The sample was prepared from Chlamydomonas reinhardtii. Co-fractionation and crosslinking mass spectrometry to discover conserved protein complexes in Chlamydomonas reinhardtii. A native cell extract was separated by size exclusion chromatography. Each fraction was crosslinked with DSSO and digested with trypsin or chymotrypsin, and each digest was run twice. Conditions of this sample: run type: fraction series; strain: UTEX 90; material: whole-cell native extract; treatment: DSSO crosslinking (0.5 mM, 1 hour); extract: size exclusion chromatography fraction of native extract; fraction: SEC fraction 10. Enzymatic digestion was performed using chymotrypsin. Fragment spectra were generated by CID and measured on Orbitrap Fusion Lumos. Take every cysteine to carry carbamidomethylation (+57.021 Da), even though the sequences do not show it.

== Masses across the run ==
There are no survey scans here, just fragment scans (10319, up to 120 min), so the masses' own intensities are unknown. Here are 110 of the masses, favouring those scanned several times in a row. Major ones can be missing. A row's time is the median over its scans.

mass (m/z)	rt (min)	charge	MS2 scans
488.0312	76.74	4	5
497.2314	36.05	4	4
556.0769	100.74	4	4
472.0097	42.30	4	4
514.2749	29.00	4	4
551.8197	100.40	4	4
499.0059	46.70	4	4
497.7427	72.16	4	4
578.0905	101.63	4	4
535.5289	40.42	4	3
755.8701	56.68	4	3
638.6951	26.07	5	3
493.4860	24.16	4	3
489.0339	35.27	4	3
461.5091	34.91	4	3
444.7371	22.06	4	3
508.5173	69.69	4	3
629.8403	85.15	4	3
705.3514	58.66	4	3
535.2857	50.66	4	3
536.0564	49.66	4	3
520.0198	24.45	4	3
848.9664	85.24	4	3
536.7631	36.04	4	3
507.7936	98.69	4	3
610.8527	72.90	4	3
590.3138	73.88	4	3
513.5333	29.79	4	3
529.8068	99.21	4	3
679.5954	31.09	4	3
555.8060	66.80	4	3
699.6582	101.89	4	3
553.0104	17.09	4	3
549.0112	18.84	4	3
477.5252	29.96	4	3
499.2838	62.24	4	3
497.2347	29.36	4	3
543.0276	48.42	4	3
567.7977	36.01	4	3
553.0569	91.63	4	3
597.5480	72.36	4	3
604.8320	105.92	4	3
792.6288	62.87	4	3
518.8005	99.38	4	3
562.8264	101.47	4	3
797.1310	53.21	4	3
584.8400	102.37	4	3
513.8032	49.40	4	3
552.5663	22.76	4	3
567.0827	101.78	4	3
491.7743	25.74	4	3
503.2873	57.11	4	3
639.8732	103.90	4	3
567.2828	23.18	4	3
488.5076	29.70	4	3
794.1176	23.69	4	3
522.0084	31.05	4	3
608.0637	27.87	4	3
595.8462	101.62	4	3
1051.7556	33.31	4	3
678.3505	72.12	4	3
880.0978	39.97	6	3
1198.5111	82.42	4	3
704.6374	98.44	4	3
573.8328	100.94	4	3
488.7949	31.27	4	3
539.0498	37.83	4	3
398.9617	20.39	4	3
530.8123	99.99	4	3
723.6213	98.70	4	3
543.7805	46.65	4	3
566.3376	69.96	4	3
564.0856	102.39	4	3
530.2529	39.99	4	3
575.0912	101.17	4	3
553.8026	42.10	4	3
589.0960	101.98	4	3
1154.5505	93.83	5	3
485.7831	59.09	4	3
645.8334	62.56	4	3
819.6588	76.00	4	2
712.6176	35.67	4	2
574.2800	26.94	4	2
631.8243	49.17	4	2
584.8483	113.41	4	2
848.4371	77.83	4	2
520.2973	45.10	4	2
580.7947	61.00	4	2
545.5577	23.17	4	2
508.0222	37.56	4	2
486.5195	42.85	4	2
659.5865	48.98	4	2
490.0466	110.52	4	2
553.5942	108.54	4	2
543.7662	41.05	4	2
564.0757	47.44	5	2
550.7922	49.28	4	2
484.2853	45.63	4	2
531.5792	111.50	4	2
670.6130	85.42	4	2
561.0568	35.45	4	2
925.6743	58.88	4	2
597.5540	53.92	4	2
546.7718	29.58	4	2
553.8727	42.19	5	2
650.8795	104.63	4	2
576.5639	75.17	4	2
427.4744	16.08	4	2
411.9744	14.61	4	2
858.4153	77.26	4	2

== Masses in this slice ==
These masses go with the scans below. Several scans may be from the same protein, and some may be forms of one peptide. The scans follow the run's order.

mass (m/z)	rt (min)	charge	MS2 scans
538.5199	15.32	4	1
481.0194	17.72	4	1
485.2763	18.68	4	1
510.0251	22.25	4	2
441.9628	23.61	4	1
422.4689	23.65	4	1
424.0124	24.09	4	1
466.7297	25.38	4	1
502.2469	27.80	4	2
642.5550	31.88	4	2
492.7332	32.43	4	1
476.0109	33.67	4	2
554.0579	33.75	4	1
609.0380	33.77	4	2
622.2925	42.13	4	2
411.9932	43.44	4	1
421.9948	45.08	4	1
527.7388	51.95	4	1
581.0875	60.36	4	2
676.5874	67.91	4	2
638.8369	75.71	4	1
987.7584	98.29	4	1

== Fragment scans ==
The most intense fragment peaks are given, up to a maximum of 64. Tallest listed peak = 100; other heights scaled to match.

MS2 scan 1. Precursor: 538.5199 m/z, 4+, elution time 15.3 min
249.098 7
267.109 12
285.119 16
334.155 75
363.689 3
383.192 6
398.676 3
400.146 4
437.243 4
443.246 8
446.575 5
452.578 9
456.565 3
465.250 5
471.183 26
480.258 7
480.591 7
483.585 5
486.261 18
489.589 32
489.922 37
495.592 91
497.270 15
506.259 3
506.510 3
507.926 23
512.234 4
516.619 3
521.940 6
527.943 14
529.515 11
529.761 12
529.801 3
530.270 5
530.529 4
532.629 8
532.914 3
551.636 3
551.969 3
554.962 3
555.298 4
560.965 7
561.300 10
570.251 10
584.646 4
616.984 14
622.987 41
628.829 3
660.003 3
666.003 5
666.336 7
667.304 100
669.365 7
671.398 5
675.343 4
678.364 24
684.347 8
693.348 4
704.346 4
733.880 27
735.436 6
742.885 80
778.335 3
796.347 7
Assignments: 285.12 -> y2 +EH; 400.15 -> y3 +D; 471.18 -> y4 +A; 570.25 -> y5 +V; 667.30 -> y6 +P; 334.16 -> y6²⁺; 796.35 -> y7 +E; 398.68 -> y7²⁺; 704.35 -> y14²⁺; 506.26 -> y19⁴⁺; 628.83 -> b12²⁺; 678.36 -> b13²⁺ +V; 452.58 -> b13³⁺; 742.89 -> b14²⁺ +E; 495.59 -> b14³⁺; 527.94 -> b15³⁺ +P; 560.97 -> b16³⁺ +V; 584.65 -> b17³⁺ +A; 622.99 -> b18³⁺ +D; 666.00 -> b19³⁺ +E; 267.11 -> y2-H2O; 778.34 -> y7-H2O; 363.69 -> b6-H2O²⁺; 669.37 -> b13-H2O²⁺; 733.88 -> b14-H2O²⁺; 383.19 -> internal-GVEP; 512.23 -> internal-PVADE; 506.51 -> y19⁴⁺+i; 561.30 -> b16³⁺+i; 666.34 -> b19³⁺+i
Possible peptides:
1. ECRKAVGAKQAGVEPVADEH (confidence 0.99)

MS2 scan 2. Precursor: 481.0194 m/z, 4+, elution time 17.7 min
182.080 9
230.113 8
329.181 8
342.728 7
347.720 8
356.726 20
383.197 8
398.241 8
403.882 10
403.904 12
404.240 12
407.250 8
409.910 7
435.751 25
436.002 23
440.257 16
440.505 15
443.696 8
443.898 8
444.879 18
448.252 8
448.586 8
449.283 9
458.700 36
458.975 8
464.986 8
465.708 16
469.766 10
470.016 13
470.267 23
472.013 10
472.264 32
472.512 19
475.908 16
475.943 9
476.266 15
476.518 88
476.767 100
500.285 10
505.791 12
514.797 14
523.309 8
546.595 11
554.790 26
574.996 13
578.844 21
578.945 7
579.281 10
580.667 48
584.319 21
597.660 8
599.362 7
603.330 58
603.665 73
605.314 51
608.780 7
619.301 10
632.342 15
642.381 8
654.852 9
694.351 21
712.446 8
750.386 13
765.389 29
Assignments: 182.08 -> y1 +Y; 694.35 -> y5; 765.39 -> y6 +A; 383.20 -> y6²⁺; 554.79 -> y10²⁺; 605.31 -> y11²⁺ +T; 403.88 -> y11³⁺; 654.85 -> y12²⁺ +V; 584.32 -> y16³⁺; 603.33 -> y17³⁺ +G; 712.45 -> b7; 356.73 -> b7²⁺; 407.25 -> b8²⁺ +T; 514.80 -> b11²⁺ +GAS; 578.84 -> b12²⁺ +K; 409.91 -> b13³⁺ +A; 448.25 -> b14³⁺ +D; 500.29 -> b15³⁺ +R; 580.67 -> b17³⁺ +IQ; 347.72 -> b7-H2O²⁺; 398.24 -> b8-H2O²⁺; 505.79 -> b11-H2O²⁺; 476.52 -> prec-H2O⁴⁺; 476.77 -> prec-NH3⁴⁺; 230.11 -> internal-TGA; 329.18 -> internal-VTGA; 448.59 -> b14³⁺+i; 603.67 -> y17³⁺+i
Possible peptides:
1. LGKRGTVTGASKADRIQY (confidence 0.98)

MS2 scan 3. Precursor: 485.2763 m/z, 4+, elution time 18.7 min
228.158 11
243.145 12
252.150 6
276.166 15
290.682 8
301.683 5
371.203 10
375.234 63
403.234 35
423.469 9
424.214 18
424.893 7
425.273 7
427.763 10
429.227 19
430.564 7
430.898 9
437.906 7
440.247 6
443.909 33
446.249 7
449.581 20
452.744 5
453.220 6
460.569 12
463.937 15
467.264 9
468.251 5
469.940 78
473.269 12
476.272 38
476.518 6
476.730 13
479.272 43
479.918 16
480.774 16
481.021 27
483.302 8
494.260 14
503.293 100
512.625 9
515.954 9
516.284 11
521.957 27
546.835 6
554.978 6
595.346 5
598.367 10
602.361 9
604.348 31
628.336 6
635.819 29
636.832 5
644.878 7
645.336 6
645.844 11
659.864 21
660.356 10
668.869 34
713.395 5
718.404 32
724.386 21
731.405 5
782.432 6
Assignments: 276.17 -> y2 +TR; 375.23 -> y3 +V; 503.29 -> y4 +Q; 252.15 -> y4²⁺; 602.36 -> y5 +V; 301.68 -> y5²⁺; 731.41 -> y6 +E; 483.30 -> b5; 290.68 -> b6²⁺ +P; 425.27 -> b8²⁺ +IR; 546.84 -> b10²⁺ +KD; 604.35 -> b11²⁺ +D; 403.23 -> b11³⁺; 668.87 -> b12²⁺ +E; 446.25 -> b12³⁺; 718.40 -> b13²⁺ +V; 479.27 -> b13³⁺; 782.43 -> b14²⁺ +Q; 521.96 -> b14³⁺; 554.98 -> b15³⁺ +V; 243.15 -> y4-H2O²⁺; 713.40 -> y6-H2O; 595.35 -> b11-H2O²⁺; 659.86 -> b12-H2O²⁺; 660.36 -> b12-NH3²⁺; 480.77 -> prec-H2O⁴⁺; 481.02 -> prec-NH3⁴⁺
Possible peptides:
1. GVRAVPIRKDDEVQVTR (confidence 0.99)

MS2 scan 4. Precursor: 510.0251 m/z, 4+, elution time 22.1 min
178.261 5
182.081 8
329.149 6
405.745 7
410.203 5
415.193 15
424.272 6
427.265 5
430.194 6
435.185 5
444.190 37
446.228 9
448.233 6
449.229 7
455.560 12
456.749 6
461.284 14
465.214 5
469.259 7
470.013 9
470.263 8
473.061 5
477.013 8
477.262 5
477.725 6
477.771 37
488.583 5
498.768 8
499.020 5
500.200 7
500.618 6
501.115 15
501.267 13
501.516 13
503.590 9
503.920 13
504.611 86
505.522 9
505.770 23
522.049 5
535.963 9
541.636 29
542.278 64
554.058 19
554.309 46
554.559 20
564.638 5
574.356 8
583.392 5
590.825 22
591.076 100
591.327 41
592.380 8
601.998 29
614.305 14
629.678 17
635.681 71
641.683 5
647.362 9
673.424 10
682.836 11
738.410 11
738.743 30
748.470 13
Assignments: 574.36 -> y5; 673.42 -> y6 +V; 405.75 -> y7²⁺ +H; 477.77 -> y9²⁺ +GS; 541.64 -> y15³⁺; 415.19 -> b3 +REE; 542.28 -> b9²⁺; 614.31 -> b11²⁺ +GS; 682.84 -> b12²⁺ +H; 455.56 -> b12³⁺; 488.58 -> b13³⁺ +V; 602.00 -> b16³⁺ +KVI; 635.68 -> b17³⁺ +T; 469.26 -> y9-NH3²⁺; 505.52 -> prec-H2O⁴⁺; 505.77 -> prec-NH3⁴⁺
Possible peptides:
1. REEGRLINDGSHVKVITN (confidence 0.90)

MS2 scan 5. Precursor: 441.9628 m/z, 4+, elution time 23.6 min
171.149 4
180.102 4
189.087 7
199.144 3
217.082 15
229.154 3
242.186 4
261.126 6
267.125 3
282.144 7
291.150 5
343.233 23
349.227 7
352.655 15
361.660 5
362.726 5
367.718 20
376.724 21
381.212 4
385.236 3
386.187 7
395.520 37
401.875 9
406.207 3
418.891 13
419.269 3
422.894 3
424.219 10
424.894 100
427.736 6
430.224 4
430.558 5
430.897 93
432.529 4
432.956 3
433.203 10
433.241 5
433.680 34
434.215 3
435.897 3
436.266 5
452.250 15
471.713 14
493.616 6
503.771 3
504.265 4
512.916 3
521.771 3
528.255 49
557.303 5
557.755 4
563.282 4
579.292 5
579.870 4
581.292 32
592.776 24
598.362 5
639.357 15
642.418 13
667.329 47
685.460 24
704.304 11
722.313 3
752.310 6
Assignments: 381.21 -> y3 +KAY; 452.25 -> y4 +A; 581.29 -> y5 +E; 291.15 -> y5²⁺; 471.71 -> b8²⁺; 528.26 -> b9²⁺ +L; 592.78 -> b10²⁺ +E; 395.52 -> b10³⁺; 563.28 -> y5-H2O; 282.14 -> y5-H2O²⁺
Possible peptides:
1. ACRRPDADLEEAKAY (confidence 0.90)

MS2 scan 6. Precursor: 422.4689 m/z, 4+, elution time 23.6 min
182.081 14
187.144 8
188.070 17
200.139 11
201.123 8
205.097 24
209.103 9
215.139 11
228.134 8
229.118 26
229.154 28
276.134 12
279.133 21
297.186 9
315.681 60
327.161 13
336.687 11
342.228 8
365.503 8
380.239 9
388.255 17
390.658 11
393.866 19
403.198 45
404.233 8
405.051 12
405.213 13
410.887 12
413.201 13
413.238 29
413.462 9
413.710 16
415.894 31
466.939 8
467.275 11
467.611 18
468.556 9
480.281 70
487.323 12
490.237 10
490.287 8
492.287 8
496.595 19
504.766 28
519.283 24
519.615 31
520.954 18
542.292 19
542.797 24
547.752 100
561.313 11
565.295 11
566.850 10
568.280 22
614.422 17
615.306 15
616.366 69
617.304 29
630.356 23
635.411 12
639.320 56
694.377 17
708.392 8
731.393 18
Assignments: 182.08 -> y1 +Y; 480.28 -> y4 +GKI; 297.19 -> y5²⁺ +L; 708.39 -> y6 +D; 490.24 -> b9²⁺; 327.16 -> b9³⁺; 547.75 -> b10²⁺ +D; 365.50 -> b10³⁺; 403.20 -> b11³⁺ +L
Possible peptides:
1. THAGRQQAEDLGKIY (confidence 0.90)

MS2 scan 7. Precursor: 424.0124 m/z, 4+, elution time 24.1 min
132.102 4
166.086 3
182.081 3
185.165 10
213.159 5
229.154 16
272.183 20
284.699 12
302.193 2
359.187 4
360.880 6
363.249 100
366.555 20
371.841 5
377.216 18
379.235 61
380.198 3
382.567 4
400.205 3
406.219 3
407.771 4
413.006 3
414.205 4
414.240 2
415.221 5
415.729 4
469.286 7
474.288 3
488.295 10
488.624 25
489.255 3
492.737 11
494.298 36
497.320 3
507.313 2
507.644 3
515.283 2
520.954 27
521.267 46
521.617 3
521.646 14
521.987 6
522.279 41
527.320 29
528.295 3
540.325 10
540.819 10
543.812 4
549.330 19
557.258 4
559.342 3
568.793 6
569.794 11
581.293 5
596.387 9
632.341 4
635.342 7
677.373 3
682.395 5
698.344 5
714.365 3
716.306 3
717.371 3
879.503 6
Assignments: 407.77 -> y6²⁺; 272.18 -> y6³⁺; 549.33 -> y9²⁺ +PAD; 366.56 -> y9³⁺; 494.30 -> y13³⁺; 527.32 -> y14³⁺ +V; 213.16 -> b2 +LV; 497.32 -> b5 +ARG; 596.39 -> b6 +V; 879.50 -> b9 +PAD; 469.29 -> b13³⁺; 540.33 -> y9-H2O²⁺; 540.82 -> y9-NH3²⁺; 185.17 -> a2
Possible peptides:
1. LVARGVPADRITRLR (confidence 0.90)

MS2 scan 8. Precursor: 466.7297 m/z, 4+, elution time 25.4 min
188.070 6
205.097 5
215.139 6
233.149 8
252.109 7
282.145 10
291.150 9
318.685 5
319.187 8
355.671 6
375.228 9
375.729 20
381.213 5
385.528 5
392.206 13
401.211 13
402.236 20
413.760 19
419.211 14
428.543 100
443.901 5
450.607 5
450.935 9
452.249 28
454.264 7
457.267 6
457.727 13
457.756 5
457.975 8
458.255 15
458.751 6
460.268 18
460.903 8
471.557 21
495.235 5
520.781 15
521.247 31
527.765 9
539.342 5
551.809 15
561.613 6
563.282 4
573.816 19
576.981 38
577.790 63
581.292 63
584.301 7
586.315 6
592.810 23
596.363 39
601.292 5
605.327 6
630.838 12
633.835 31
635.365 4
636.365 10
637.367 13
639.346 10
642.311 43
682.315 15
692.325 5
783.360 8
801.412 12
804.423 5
Compared with scan 5, this peptide measures about 99.07 Da heavier. Shared peaks include that scan's y3, y4, y5 and y5²⁺. Shifted by that mass, divided by the ion's charge: scan 5's b8²⁺ to 521.25 (b9²⁺ here), b9²⁺ to 577.79 (b10²⁺ here), b10²⁺ to 642.31 (b11²⁺ here), b10³⁺ to 428.54 (b11³⁺ here).
Assignments: 381.21 -> y3 +KAY; 452.25 -> y4 +A; 581.29 -> y5 +E; 291.15 -> y5²⁺; 355.67 -> y6²⁺ +E; 521.25 -> b9²⁺; 577.79 -> b10²⁺ +L; 385.53 -> b10³⁺; 642.31 -> b11²⁺ +E; 428.54 -> b11³⁺; 471.56 -> b12³⁺ +E; 495.24 -> b13³⁺ +A; 561.61 -> b15³⁺ +KA; 563.28 -> y5-H2O; 282.15 -> y5-H2O²⁺; 692.33 -> y6-H2O; 419.21 -> b7-H2O²⁺
Possible peptides:
1. VACRRPDADLEEAKAY (confidence 0.90)

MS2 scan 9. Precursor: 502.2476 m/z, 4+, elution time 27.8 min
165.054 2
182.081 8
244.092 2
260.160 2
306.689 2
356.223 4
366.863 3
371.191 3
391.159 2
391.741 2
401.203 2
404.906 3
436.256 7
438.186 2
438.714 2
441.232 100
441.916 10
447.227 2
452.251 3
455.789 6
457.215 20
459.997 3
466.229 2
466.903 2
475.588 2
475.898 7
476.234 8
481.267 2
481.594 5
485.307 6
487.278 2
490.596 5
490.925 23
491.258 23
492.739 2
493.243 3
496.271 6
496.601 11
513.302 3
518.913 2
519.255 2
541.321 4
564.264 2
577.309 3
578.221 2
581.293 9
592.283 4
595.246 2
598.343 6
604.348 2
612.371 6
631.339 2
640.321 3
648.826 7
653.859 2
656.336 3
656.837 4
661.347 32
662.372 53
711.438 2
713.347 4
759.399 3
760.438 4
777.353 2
Against scan 8, this peptide measures about 142.07 Da heavier. The peaks in common include scan 8's y4 and y5. Moved by the same mass, divided by the ion's charge: that scan's b9²⁺ to 592.28 (b11²⁺ here), b10²⁺ to 648.83 (b12²⁺ here), b11²⁺ to 713.35 (b13²⁺ here), b11³⁺ to 475.90 (b13³⁺ here), b12³⁺ to 518.91 (b14³⁺ here).
Assignments: 182.08 -> y1 +Y; 452.25 -> y4 +AKA; 581.29 -> y5 +E; 592.28 -> b11²⁺; 648.83 -> b12²⁺ +L; 713.35 -> b13²⁺ +E; 475.90 -> b13³⁺; 518.91 -> b14³⁺ +E; 564.26 -> y5-NH3; 476.23 -> b13³⁺+i
Possible peptides:
1. AAVACRRPDADLEEAKAY (confidence 0.90)

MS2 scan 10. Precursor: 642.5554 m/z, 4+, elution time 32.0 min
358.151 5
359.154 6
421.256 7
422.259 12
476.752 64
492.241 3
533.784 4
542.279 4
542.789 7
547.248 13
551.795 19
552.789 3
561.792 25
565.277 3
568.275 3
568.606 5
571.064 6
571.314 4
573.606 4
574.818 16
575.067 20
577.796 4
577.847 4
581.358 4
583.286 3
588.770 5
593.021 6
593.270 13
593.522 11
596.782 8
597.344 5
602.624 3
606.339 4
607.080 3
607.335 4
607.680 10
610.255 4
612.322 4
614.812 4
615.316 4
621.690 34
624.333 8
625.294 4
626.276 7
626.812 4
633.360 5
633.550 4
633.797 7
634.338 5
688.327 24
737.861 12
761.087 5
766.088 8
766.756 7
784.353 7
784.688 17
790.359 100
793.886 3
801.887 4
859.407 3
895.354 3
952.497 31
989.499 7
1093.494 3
Assignments: 565.28 -> y9²⁺; 614.81 -> y10²⁺ +V; 688.33 -> y11²⁺ +M(+15.99); 737.86 -> y12²⁺ +V; 492.24 -> y12³⁺; 801.89 -> y13²⁺ +Q; 859.41 -> y14²⁺ +D; 790.36 -> y20³⁺; 593.02 -> y20⁴⁺; 1093.49 -> b10; 547.25 -> b10²⁺; 596.78 -> b11²⁺ +V; 593.27 -> y20⁴⁺+i; 593.52 -> y20⁴⁺+2i; 615.32 -> y10²⁺+i
Possible peptides:
1. VVPHNESSDQVM(+15.99)VDVVHHKTM(+15.99)F (confidence 0.90)

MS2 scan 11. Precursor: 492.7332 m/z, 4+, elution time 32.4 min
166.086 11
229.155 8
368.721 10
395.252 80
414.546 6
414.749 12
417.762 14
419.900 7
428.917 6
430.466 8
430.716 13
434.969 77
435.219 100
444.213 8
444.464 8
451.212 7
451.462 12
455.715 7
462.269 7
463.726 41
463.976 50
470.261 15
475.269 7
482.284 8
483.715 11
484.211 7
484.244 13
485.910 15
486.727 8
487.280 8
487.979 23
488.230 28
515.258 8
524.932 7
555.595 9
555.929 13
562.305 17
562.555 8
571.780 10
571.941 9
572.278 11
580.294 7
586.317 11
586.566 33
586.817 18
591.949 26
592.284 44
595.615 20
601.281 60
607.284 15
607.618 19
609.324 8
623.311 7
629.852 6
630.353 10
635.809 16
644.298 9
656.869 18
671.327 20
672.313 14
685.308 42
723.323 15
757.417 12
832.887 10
Assignments: 166.09 -> y1 +F; 434.97 -> y16⁴⁺; 463.73 -> y17⁴⁺ +D; 486.73 -> b9²⁺; 571.78 -> b11²⁺ +GL; 635.81 -> b12²⁺ +Q; 671.33 -> b13²⁺ +A; 832.89 -> b16²⁺ +HAD; 555.60 -> b16³⁺; 601.28 -> b17³⁺ +H; 487.98 -> prec-H2O⁴⁺; 488.23 -> prec-NH3⁴⁺; 435.22 -> y16⁴⁺+i; 463.98 -> y17⁴⁺+i; 555.93 -> b16³⁺+i; 572.28 -> b11²⁺+i
Possible peptides:
1. DDGRGSRLDGLQAHADHF at M+1 (confidence 0.80)

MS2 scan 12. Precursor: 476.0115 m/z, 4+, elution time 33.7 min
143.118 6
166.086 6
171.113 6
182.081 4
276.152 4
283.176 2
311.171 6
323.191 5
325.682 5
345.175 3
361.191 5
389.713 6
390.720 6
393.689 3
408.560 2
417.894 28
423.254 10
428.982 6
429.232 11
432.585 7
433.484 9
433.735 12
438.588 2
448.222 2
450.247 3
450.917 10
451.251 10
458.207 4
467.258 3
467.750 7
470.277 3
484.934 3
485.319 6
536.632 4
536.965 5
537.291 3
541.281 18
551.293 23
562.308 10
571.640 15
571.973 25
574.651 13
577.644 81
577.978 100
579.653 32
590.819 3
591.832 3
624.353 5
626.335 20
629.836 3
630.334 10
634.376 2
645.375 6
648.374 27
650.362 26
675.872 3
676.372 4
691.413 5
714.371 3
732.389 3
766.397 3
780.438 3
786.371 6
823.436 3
Assignments: 166.09 -> y1 +F; 450.25 -> y4 +RGA; 551.29 -> y5 +T; 276.15 -> y5²⁺; 650.36 -> y6 +V; 325.68 -> y6²⁺; 389.71 -> y7²⁺ +Q; 577.64 -> y15³⁺; 433.48 -> y15⁴⁺; 171.11 -> b2 +AV; 562.31 -> b10²⁺; 626.34 -> b11²⁺ +Q; 417.89 -> b11³⁺; 675.87 -> b12²⁺ +V; 450.92 -> b12³⁺; 536.63 -> b14³⁺ +TR; 143.12 -> a2; 433.74 -> y15⁴⁺+i; 451.25 -> b12³⁺+i; 536.97 -> b14³⁺+i; 577.98 -> y15³⁺+i; 676.37 -> b12²⁺+i
Possible peptides:
1. AVPIRKDDEVQVTRGAF (confidence 0.90)

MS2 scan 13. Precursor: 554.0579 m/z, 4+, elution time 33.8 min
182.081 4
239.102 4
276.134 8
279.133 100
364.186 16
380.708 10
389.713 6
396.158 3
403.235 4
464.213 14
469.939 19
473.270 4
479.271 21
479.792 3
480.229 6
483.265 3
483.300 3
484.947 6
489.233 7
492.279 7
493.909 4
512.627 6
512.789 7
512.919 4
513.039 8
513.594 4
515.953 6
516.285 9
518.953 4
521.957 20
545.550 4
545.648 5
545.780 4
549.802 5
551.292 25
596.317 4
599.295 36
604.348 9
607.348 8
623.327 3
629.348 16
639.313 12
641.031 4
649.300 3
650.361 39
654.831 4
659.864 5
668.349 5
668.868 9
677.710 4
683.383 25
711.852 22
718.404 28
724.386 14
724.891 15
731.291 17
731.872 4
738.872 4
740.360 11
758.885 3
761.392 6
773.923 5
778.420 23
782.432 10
Compared with scan 3, this peptide measures about 275.13 Da heavier. Recurring here: scan 3's b5, b11²⁺, b11³⁺, b12²⁺, b13²⁺, b13³⁺, b14²⁺ and b14³⁺. Moved by the same mass, divided by the ion's charge: scan 3's y2 to 551.29 (y5 here), y3 to 650.36 (y6 here), y4 to 778.42 (y7 here), y4²⁺ to 389.71 (y7²⁺ here).
Assignments: 551.29 -> y5; 650.36 -> y6 +V; 778.42 -> y7 +Q; 389.71 -> y7²⁺; 483.30 -> b5; 604.35 -> b11²⁺; 403.24 -> b11³⁺; 668.87 -> b12²⁺ +E; 718.40 -> b13²⁺ +V; 479.27 -> b13³⁺; 782.43 -> b14²⁺ +Q; 521.96 -> b14³⁺; 683.38 -> b19³⁺; 276.13 -> y3-H2O; 761.39 -> y7-NH3; 380.71 -> y7-H2O²⁺; 659.86 -> b12-H2O²⁺; 773.92 -> b14-NH3²⁺; 549.80 -> prec-NH3⁴⁺
Possible peptides:
1. GVRAVPIRKDDEVQVTRGAF (confidence 0.90)

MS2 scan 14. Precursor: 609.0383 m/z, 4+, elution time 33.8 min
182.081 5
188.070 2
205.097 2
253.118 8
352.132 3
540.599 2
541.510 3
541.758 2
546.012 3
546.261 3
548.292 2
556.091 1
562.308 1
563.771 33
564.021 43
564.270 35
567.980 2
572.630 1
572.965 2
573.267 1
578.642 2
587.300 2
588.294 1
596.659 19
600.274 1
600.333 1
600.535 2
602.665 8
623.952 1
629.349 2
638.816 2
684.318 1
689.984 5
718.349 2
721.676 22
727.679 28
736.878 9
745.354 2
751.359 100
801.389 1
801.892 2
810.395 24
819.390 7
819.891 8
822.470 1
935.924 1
Assignments: 182.08 -> y1 +Y; 253.12 -> y2 +A; 623.95 -> b17³⁺; 689.98 -> b19³⁺ +PT; 727.68 -> b20³⁺ +I; 751.36 -> b21³⁺ +A
Possible peptides:
1. TSGRHDVAEVEKPDCTSPTIAY (confidence 0.60)

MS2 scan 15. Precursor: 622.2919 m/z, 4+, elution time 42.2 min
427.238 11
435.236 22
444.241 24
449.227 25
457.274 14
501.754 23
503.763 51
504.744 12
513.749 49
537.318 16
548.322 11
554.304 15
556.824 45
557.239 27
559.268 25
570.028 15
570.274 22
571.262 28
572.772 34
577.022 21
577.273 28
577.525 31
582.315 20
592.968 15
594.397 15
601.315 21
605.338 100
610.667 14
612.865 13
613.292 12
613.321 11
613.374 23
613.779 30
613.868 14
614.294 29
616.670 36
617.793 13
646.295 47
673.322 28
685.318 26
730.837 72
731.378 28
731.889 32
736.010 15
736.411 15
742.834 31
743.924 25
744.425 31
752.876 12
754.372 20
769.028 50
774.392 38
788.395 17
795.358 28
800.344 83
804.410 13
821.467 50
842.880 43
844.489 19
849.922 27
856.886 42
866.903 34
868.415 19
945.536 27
Assignments: 449.23 -> y7²⁺; 513.75 -> y8²⁺ +E; 571.26 -> y9²⁺ +D; 685.32 -> y11²⁺ +ID; 742.83 -> y12²⁺ +D; 800.34 -> y13²⁺ +D; 856.89 -> y14²⁺ +I; 614.29 -> y15³⁺ +K; 646.30 -> b5; 774.39 -> b6 +K; 444.24 -> b7²⁺ +I; 501.75 -> b8²⁺ +D; 559.27 -> b9²⁺ +D; 673.32 -> b11²⁺ +ID; 730.84 -> b12²⁺ +D; 795.36 -> b13²⁺ +E; 736.01 -> b18³⁺; 769.03 -> b19³⁺ +V; 504.74 -> y8-H2O²⁺; 435.24 -> b7-H2O²⁺; 617.79 -> prec-H2O⁴⁺
Possible peptides:
1. RCLTDKIDDIDDEACKKEVY (confidence 0.99)

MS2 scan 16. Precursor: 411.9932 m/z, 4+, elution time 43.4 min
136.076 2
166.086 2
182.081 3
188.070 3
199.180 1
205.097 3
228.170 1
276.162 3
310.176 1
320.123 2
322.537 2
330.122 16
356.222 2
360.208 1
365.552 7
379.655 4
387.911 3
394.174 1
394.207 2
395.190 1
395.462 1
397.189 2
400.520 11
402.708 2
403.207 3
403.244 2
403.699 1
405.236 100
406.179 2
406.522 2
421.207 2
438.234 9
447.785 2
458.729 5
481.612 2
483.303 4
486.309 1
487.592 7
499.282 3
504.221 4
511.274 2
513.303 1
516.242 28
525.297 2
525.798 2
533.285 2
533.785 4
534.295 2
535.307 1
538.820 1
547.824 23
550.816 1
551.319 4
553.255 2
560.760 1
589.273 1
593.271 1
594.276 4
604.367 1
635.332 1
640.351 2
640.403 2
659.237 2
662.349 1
Assignments: 182.08 -> y1 +Y; 310.18 -> y2 +K; 438.23 -> y3 +Q; 551.32 -> y4 +L; 276.16 -> y4²⁺; 447.79 -> b8²⁺; 483.30 -> b9²⁺ +A; 322.54 -> b9³⁺; 547.82 -> b10²⁺ +E; 365.55 -> b10³⁺; 604.37 -> b11²⁺ +L; 403.24 -> b11³⁺; 421.21 -> y3-NH3; 534.30 -> y4-NH3; 662.35 -> y5-H2O; 403.21 -> y7-NH3²⁺; 538.82 -> b10-H2O²⁺; 136.08 -> immonium Y
Possible peptides:
1. ALRVQRVAAELQKY (confidence 0.90)

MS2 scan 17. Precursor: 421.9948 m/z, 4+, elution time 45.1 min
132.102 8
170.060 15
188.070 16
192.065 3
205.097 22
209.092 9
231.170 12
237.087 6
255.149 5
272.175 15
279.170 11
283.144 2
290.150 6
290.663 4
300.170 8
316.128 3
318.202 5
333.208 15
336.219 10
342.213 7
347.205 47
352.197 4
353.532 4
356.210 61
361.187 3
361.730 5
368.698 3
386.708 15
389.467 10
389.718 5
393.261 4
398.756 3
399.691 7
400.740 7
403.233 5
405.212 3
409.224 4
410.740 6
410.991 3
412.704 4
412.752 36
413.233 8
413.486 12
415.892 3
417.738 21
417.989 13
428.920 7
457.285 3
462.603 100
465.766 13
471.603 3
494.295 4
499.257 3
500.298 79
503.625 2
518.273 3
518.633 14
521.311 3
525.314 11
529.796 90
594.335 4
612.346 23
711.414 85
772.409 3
Assignments: 132.10 -> y1 +L; 231.17 -> y2 +V; 336.22 -> y6²⁺; 400.74 -> y7²⁺ +E; 457.29 -> y8²⁺ +I; 521.31 -> y9²⁺ +Q; 428.92 -> y11³⁺ +SR; 462.60 -> y12³⁺ +T; 347.21 -> y12⁴⁺; 500.30 -> y13³⁺ +I; 300.17 -> b2 +WI; 772.41 -> b6; 386.71 -> b6²⁺; 499.26 -> b8-NH3²⁺; 272.18 -> a2; 417.74 -> prec-NH3⁴⁺; 417.99 -> prec-NH3⁴⁺+i
Possible peptides:
1. WITSRQIEAGRRVL (confidence 0.99)

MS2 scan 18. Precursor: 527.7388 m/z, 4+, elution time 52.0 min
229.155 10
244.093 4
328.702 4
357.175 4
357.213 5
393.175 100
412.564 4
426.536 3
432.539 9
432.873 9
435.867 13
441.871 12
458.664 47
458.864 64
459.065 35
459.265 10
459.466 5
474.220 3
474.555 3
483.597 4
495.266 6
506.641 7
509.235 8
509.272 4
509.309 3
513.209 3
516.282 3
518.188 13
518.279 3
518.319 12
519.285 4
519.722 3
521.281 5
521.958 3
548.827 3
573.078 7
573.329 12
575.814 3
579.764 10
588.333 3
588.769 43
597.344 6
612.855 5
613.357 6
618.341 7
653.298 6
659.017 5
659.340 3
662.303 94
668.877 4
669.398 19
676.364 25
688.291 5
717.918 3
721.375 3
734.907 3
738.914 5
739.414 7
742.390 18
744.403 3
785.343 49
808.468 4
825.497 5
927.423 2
Assignments: 688.29 -> y5; 785.34 -> y6 +P; 393.18 -> y6²⁺; 244.09 -> b3 +DAG; 588.77 -> b11²⁺; 662.30 -> b12²⁺ +F; 441.87 -> b12³⁺; 474.22 -> b13³⁺ +P; 579.76 -> b11-H2O²⁺; 653.30 -> b12-H2O²⁺; 474.56 -> b13³⁺+i
Possible peptides:
1. DAGM(+15.99)KRADVDTFPCCVHL (confidence 0.60)

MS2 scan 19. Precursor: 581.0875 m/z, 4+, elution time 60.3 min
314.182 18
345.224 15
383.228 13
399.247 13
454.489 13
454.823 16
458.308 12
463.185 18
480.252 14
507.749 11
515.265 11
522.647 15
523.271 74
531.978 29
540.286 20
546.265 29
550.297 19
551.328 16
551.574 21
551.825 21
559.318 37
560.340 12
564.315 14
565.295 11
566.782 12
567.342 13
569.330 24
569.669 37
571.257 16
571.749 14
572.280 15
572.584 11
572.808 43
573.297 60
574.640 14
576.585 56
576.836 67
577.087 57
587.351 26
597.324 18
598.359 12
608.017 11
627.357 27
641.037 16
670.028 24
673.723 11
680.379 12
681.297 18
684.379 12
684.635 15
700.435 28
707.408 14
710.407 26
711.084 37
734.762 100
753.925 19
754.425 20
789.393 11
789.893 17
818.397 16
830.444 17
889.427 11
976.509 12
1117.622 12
Assignments: 598.36 -> b6; 399.25 -> b8²⁺ +AK; 684.38 -> b13²⁺; 531.98 -> b15³⁺ +II; 569.67 -> b16³⁺ +I; 608.02 -> b17³⁺ +D; 641.04 -> b18³⁺ +V; 711.08 -> b20³⁺ +PL; 734.76 -> b21³⁺ +A; 383.23 -> y4-H2O; 597.32 -> y6-H2O; 710.41 -> y7-H2O; 753.93 -> y14-H2O²⁺; 576.59 -> prec-H2O⁴⁺; 576.84 -> prec-NH3⁴⁺; 577.09 -> prec-NH3⁴⁺+i; 754.43 -> y14-H2O²⁺+i
Possible peptides:
1. IAVKGEAKPTDKEIIIDVPLAT (confidence 0.90)

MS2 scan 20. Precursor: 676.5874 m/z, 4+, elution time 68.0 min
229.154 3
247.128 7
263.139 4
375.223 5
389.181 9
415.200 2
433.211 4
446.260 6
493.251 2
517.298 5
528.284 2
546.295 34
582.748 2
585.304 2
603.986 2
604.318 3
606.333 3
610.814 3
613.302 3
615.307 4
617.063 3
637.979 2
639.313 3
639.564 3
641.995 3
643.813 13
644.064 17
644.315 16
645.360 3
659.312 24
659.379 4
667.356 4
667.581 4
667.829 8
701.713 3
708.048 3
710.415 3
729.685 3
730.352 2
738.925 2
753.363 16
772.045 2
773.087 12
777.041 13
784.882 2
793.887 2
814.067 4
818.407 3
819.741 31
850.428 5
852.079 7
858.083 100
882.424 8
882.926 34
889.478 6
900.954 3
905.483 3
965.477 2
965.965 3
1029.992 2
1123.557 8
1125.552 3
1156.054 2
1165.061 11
Assignments: 247.13 -> y2 +DL; 375.22 -> y3 +K; 446.26 -> y4 +A; 517.30 -> y5 +A; 645.36 -> y6 +Q; 615.31 -> b5; 493.25 -> b9²⁺; 793.89 -> b15²⁺; 850.43 -> b16²⁺ +L; 900.95 -> b17²⁺ +T; 965.48 -> b18²⁺ +E; 1029.99 -> b19²⁺ +E; 729.69 -> b20³⁺ +Q; 753.36 -> b21³⁺ +A; 1165.06 -> b22²⁺ +A; 777.04 -> b22³⁺; 819.74 -> b23³⁺ +K; 858.08 -> b24³⁺ +D; 784.88 -> b15-H2O²⁺; 1156.05 -> b22-H2O²⁺
Possible peptides:
1. ESERLAGELADAKESLTEEQAAKDL (confidence 0.99)

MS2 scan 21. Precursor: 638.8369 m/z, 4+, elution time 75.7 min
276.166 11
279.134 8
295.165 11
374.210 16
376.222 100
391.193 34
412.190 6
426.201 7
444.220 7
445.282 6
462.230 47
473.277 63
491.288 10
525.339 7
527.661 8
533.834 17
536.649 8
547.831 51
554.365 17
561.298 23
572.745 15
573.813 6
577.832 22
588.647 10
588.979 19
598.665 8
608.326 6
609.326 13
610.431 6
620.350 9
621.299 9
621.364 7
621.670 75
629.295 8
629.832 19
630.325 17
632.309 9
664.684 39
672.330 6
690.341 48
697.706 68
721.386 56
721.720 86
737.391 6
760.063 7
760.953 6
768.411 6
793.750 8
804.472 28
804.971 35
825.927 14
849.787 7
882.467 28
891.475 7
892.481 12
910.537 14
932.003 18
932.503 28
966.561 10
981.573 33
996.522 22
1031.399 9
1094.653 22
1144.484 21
Assignments: 276.17 -> y2 +TR; 391.19 -> y3 +D; 462.23 -> y4 +A; 561.30 -> y5 +V; 690.34 -> y6 +E; 768.41 -> b14²⁺; 825.93 -> b15²⁺ +D; 882.47 -> b16²⁺ +L; 588.65 -> b16³⁺; 932.00 -> b17²⁺ +V; 621.67 -> b17³⁺; 996.52 -> b18²⁺ +E; 664.68 -> b18³⁺; 697.71 -> b19³⁺ +V; 721.39 -> b20³⁺ +A; 444.22 -> y4-H2O; 672.33 -> y6-H2O; 588.98 -> b16³⁺+i; 721.72 -> b20³⁺+i; 932.50 -> b17²⁺+i
Possible peptides:
1. KEQAGLPAEQRDIVDLVEVADTR (confidence 0.90)

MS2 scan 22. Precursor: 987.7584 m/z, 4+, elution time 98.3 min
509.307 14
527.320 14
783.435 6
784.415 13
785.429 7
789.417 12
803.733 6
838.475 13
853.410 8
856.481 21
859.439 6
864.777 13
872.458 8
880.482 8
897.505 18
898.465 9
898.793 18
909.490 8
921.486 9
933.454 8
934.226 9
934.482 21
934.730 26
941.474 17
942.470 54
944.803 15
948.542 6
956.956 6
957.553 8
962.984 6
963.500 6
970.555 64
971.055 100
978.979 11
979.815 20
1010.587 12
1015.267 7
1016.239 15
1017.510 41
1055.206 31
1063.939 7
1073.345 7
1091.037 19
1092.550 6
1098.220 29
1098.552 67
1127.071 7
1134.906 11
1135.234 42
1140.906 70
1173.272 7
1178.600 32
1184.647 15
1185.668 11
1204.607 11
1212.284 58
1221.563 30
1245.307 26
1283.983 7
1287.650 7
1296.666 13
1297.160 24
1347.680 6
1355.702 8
Assignments: 1221.56 -> y11; 956.96 -> y17²⁺; 1127.07 -> y20²⁺ +VIK; 789.42 -> y21³⁺ +I; 1296.67 -> y23²⁺ +PE; 864.78 -> y23³⁺; 898.47 -> y24³⁺ +T; 941.47 -> y25³⁺ +E; 979.82 -> y26³⁺ +D; 1017.51 -> y27³⁺ +I; 1055.21 -> y28³⁺ +I; 1098.22 -> y29³⁺ +E; 1140.91 -> y30³⁺ +Q; 1178.60 -> y31³⁺ +I; 1212.28 -> y32³⁺ +T; 1245.31 -> y33³⁺ +V; 934.23 -> y33⁴⁺; 527.32 -> b5; 784.42 -> b7 +QE; 897.51 -> b8 +I; 1010.59 -> b9 +I; 1355.70 -> b12 +DET; 909.49 -> b24³⁺; 1287.65 -> y23-H2O²⁺; 509.31 -> b5-H2O; 880.48 -> b8-NH3; 898.79 -> y24³⁺+i; 934.48 -> y33⁴⁺+i; 934.73 -> y33⁴⁺+2i; 1098.55 -> y29³⁺+i; 1297.16 -> y23²⁺+i
Possible peptides:
1. VNVTIQEIIDETPEIVIKPESQHLPGVEAAEEKEY at M+1 (confidence 0.90)

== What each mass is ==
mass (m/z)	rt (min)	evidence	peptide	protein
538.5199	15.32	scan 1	ECRKAVGAKQAGVEPVADEH	Uncharacterized protein (A0A2K3DNX1)
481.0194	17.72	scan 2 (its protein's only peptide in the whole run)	LGKRGTVTGASKADRIQY	DNA-directed RNA polymerase subunit beta (A0A2K3E045) (rests on one peptide)
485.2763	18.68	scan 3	GVRAVPIRKDDEVQVTR	Uncharacterized protein (A8HMG7)
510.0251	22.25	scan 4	REEGRLINDGSHVKVITN	Uncharacterized protein (A8IZK3)
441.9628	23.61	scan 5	ACRRPDADLEEAKAY	Uncharacterized protein (A8IYA1)
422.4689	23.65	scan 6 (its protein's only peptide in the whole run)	THAGRQQAEDLGKIY	Inositol hexakisphosphate and diphosphoinositol-pentakisphosphate kinase (A0A2K3DY21) (rests on one peptide)
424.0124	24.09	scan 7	LVARGVPADRITRLR	Uncharacterized protein (A8IYA1)
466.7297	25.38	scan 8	VACRRPDADLEEAKAY	Uncharacterized protein (A8IYA1)
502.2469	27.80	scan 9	AAVACRRPDADLEEAKAY	Uncharacterized protein (A8IYA1)
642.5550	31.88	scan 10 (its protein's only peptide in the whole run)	VVPHNESSDQVM(+15.99)VDVVHHKTM(+15.99)F	Eukaryotic translation initiation factor 3 subunit F (A0A2K3CT30) (rests on one peptide)
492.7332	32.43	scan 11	DDGRGSRLDGLQAHADHF at M+1 (uncertain)	Uncharacterized protein (A0A2K3DNX1), if the peptide is right
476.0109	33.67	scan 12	AVPIRKDDEVQVTRGAF	Uncharacterized protein (A8HMG7)
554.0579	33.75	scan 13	GVRAVPIRKDDEVQVTRGAF	Uncharacterized protein (A8HMG7)
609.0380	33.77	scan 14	TSGRHDVAEVEKPDCTSPTIAY (uncertain)	Uncharacterized protein (A8IUY6), if the peptide is right
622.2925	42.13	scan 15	RCLTDKIDDIDDEACKKEVY	Golgi apparatus protein 1 (A0A2K3D2H8)
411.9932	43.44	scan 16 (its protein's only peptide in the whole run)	ALRVQRVAAELQKY	Uncharacterized protein (A0A2K3DXQ3) (rests on one peptide)
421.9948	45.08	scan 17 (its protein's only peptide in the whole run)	WITSRQIEAGRRVL	rpl16 (rests on one peptide)
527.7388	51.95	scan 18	DAGM(+15.99)KRADVDTFPCCVHL (uncertain)	Uncharacterized protein (A8IZK3), if the peptide is right
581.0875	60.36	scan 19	IAVKGEAKPTDKEIIIDVPLAT	PSAF
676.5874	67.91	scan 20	ESERLAGELADAKESLTEEQAAKDL	Uncharacterized protein (A0A2K3DNX1)
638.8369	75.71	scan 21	KEQAGLPAEQRDIVDLVEVADTR	Uncharacterized protein (A0A2K3DNX1)
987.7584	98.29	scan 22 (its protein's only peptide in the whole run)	VNVTIQEIIDETPEIVIKPESQHLPGVEAAEEKEY at M+1	DNA-directed RNA polymerase subunit beta (A0A2K3E045) (rests on one peptide)

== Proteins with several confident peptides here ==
- Scans 1, 20 and 21: 3 peptides of Uncharacterized protein (CHLRE_06g278125v5, A0A2K3DNX1). These scans cover residues 285-304, 611-635 and 1205-1227 of its 1238 residues. Scan 11 may belong here too.
- Scans 2 and 22: 2 peptides of DNA-directed RNA polymerase subunit beta (CHLRE_02g075150v5, A0A2K3E045). These scans cover residues 50-84 and 324-341 of its 1616 residues.
- Scans 3, 12 and 13: 3 peptides of Uncharacterized protein (CHLRE_01g040000v5, A8HMG7). These scans cover residues 43-62 of its 145 residues.
- Scans 5, 7, 8 and 9: 4 peptides of Uncharacterized protein (CHLRE_12g546600v5, A8IYA1). These scans cover residues 268-285 and 297-311 of its 363 residues.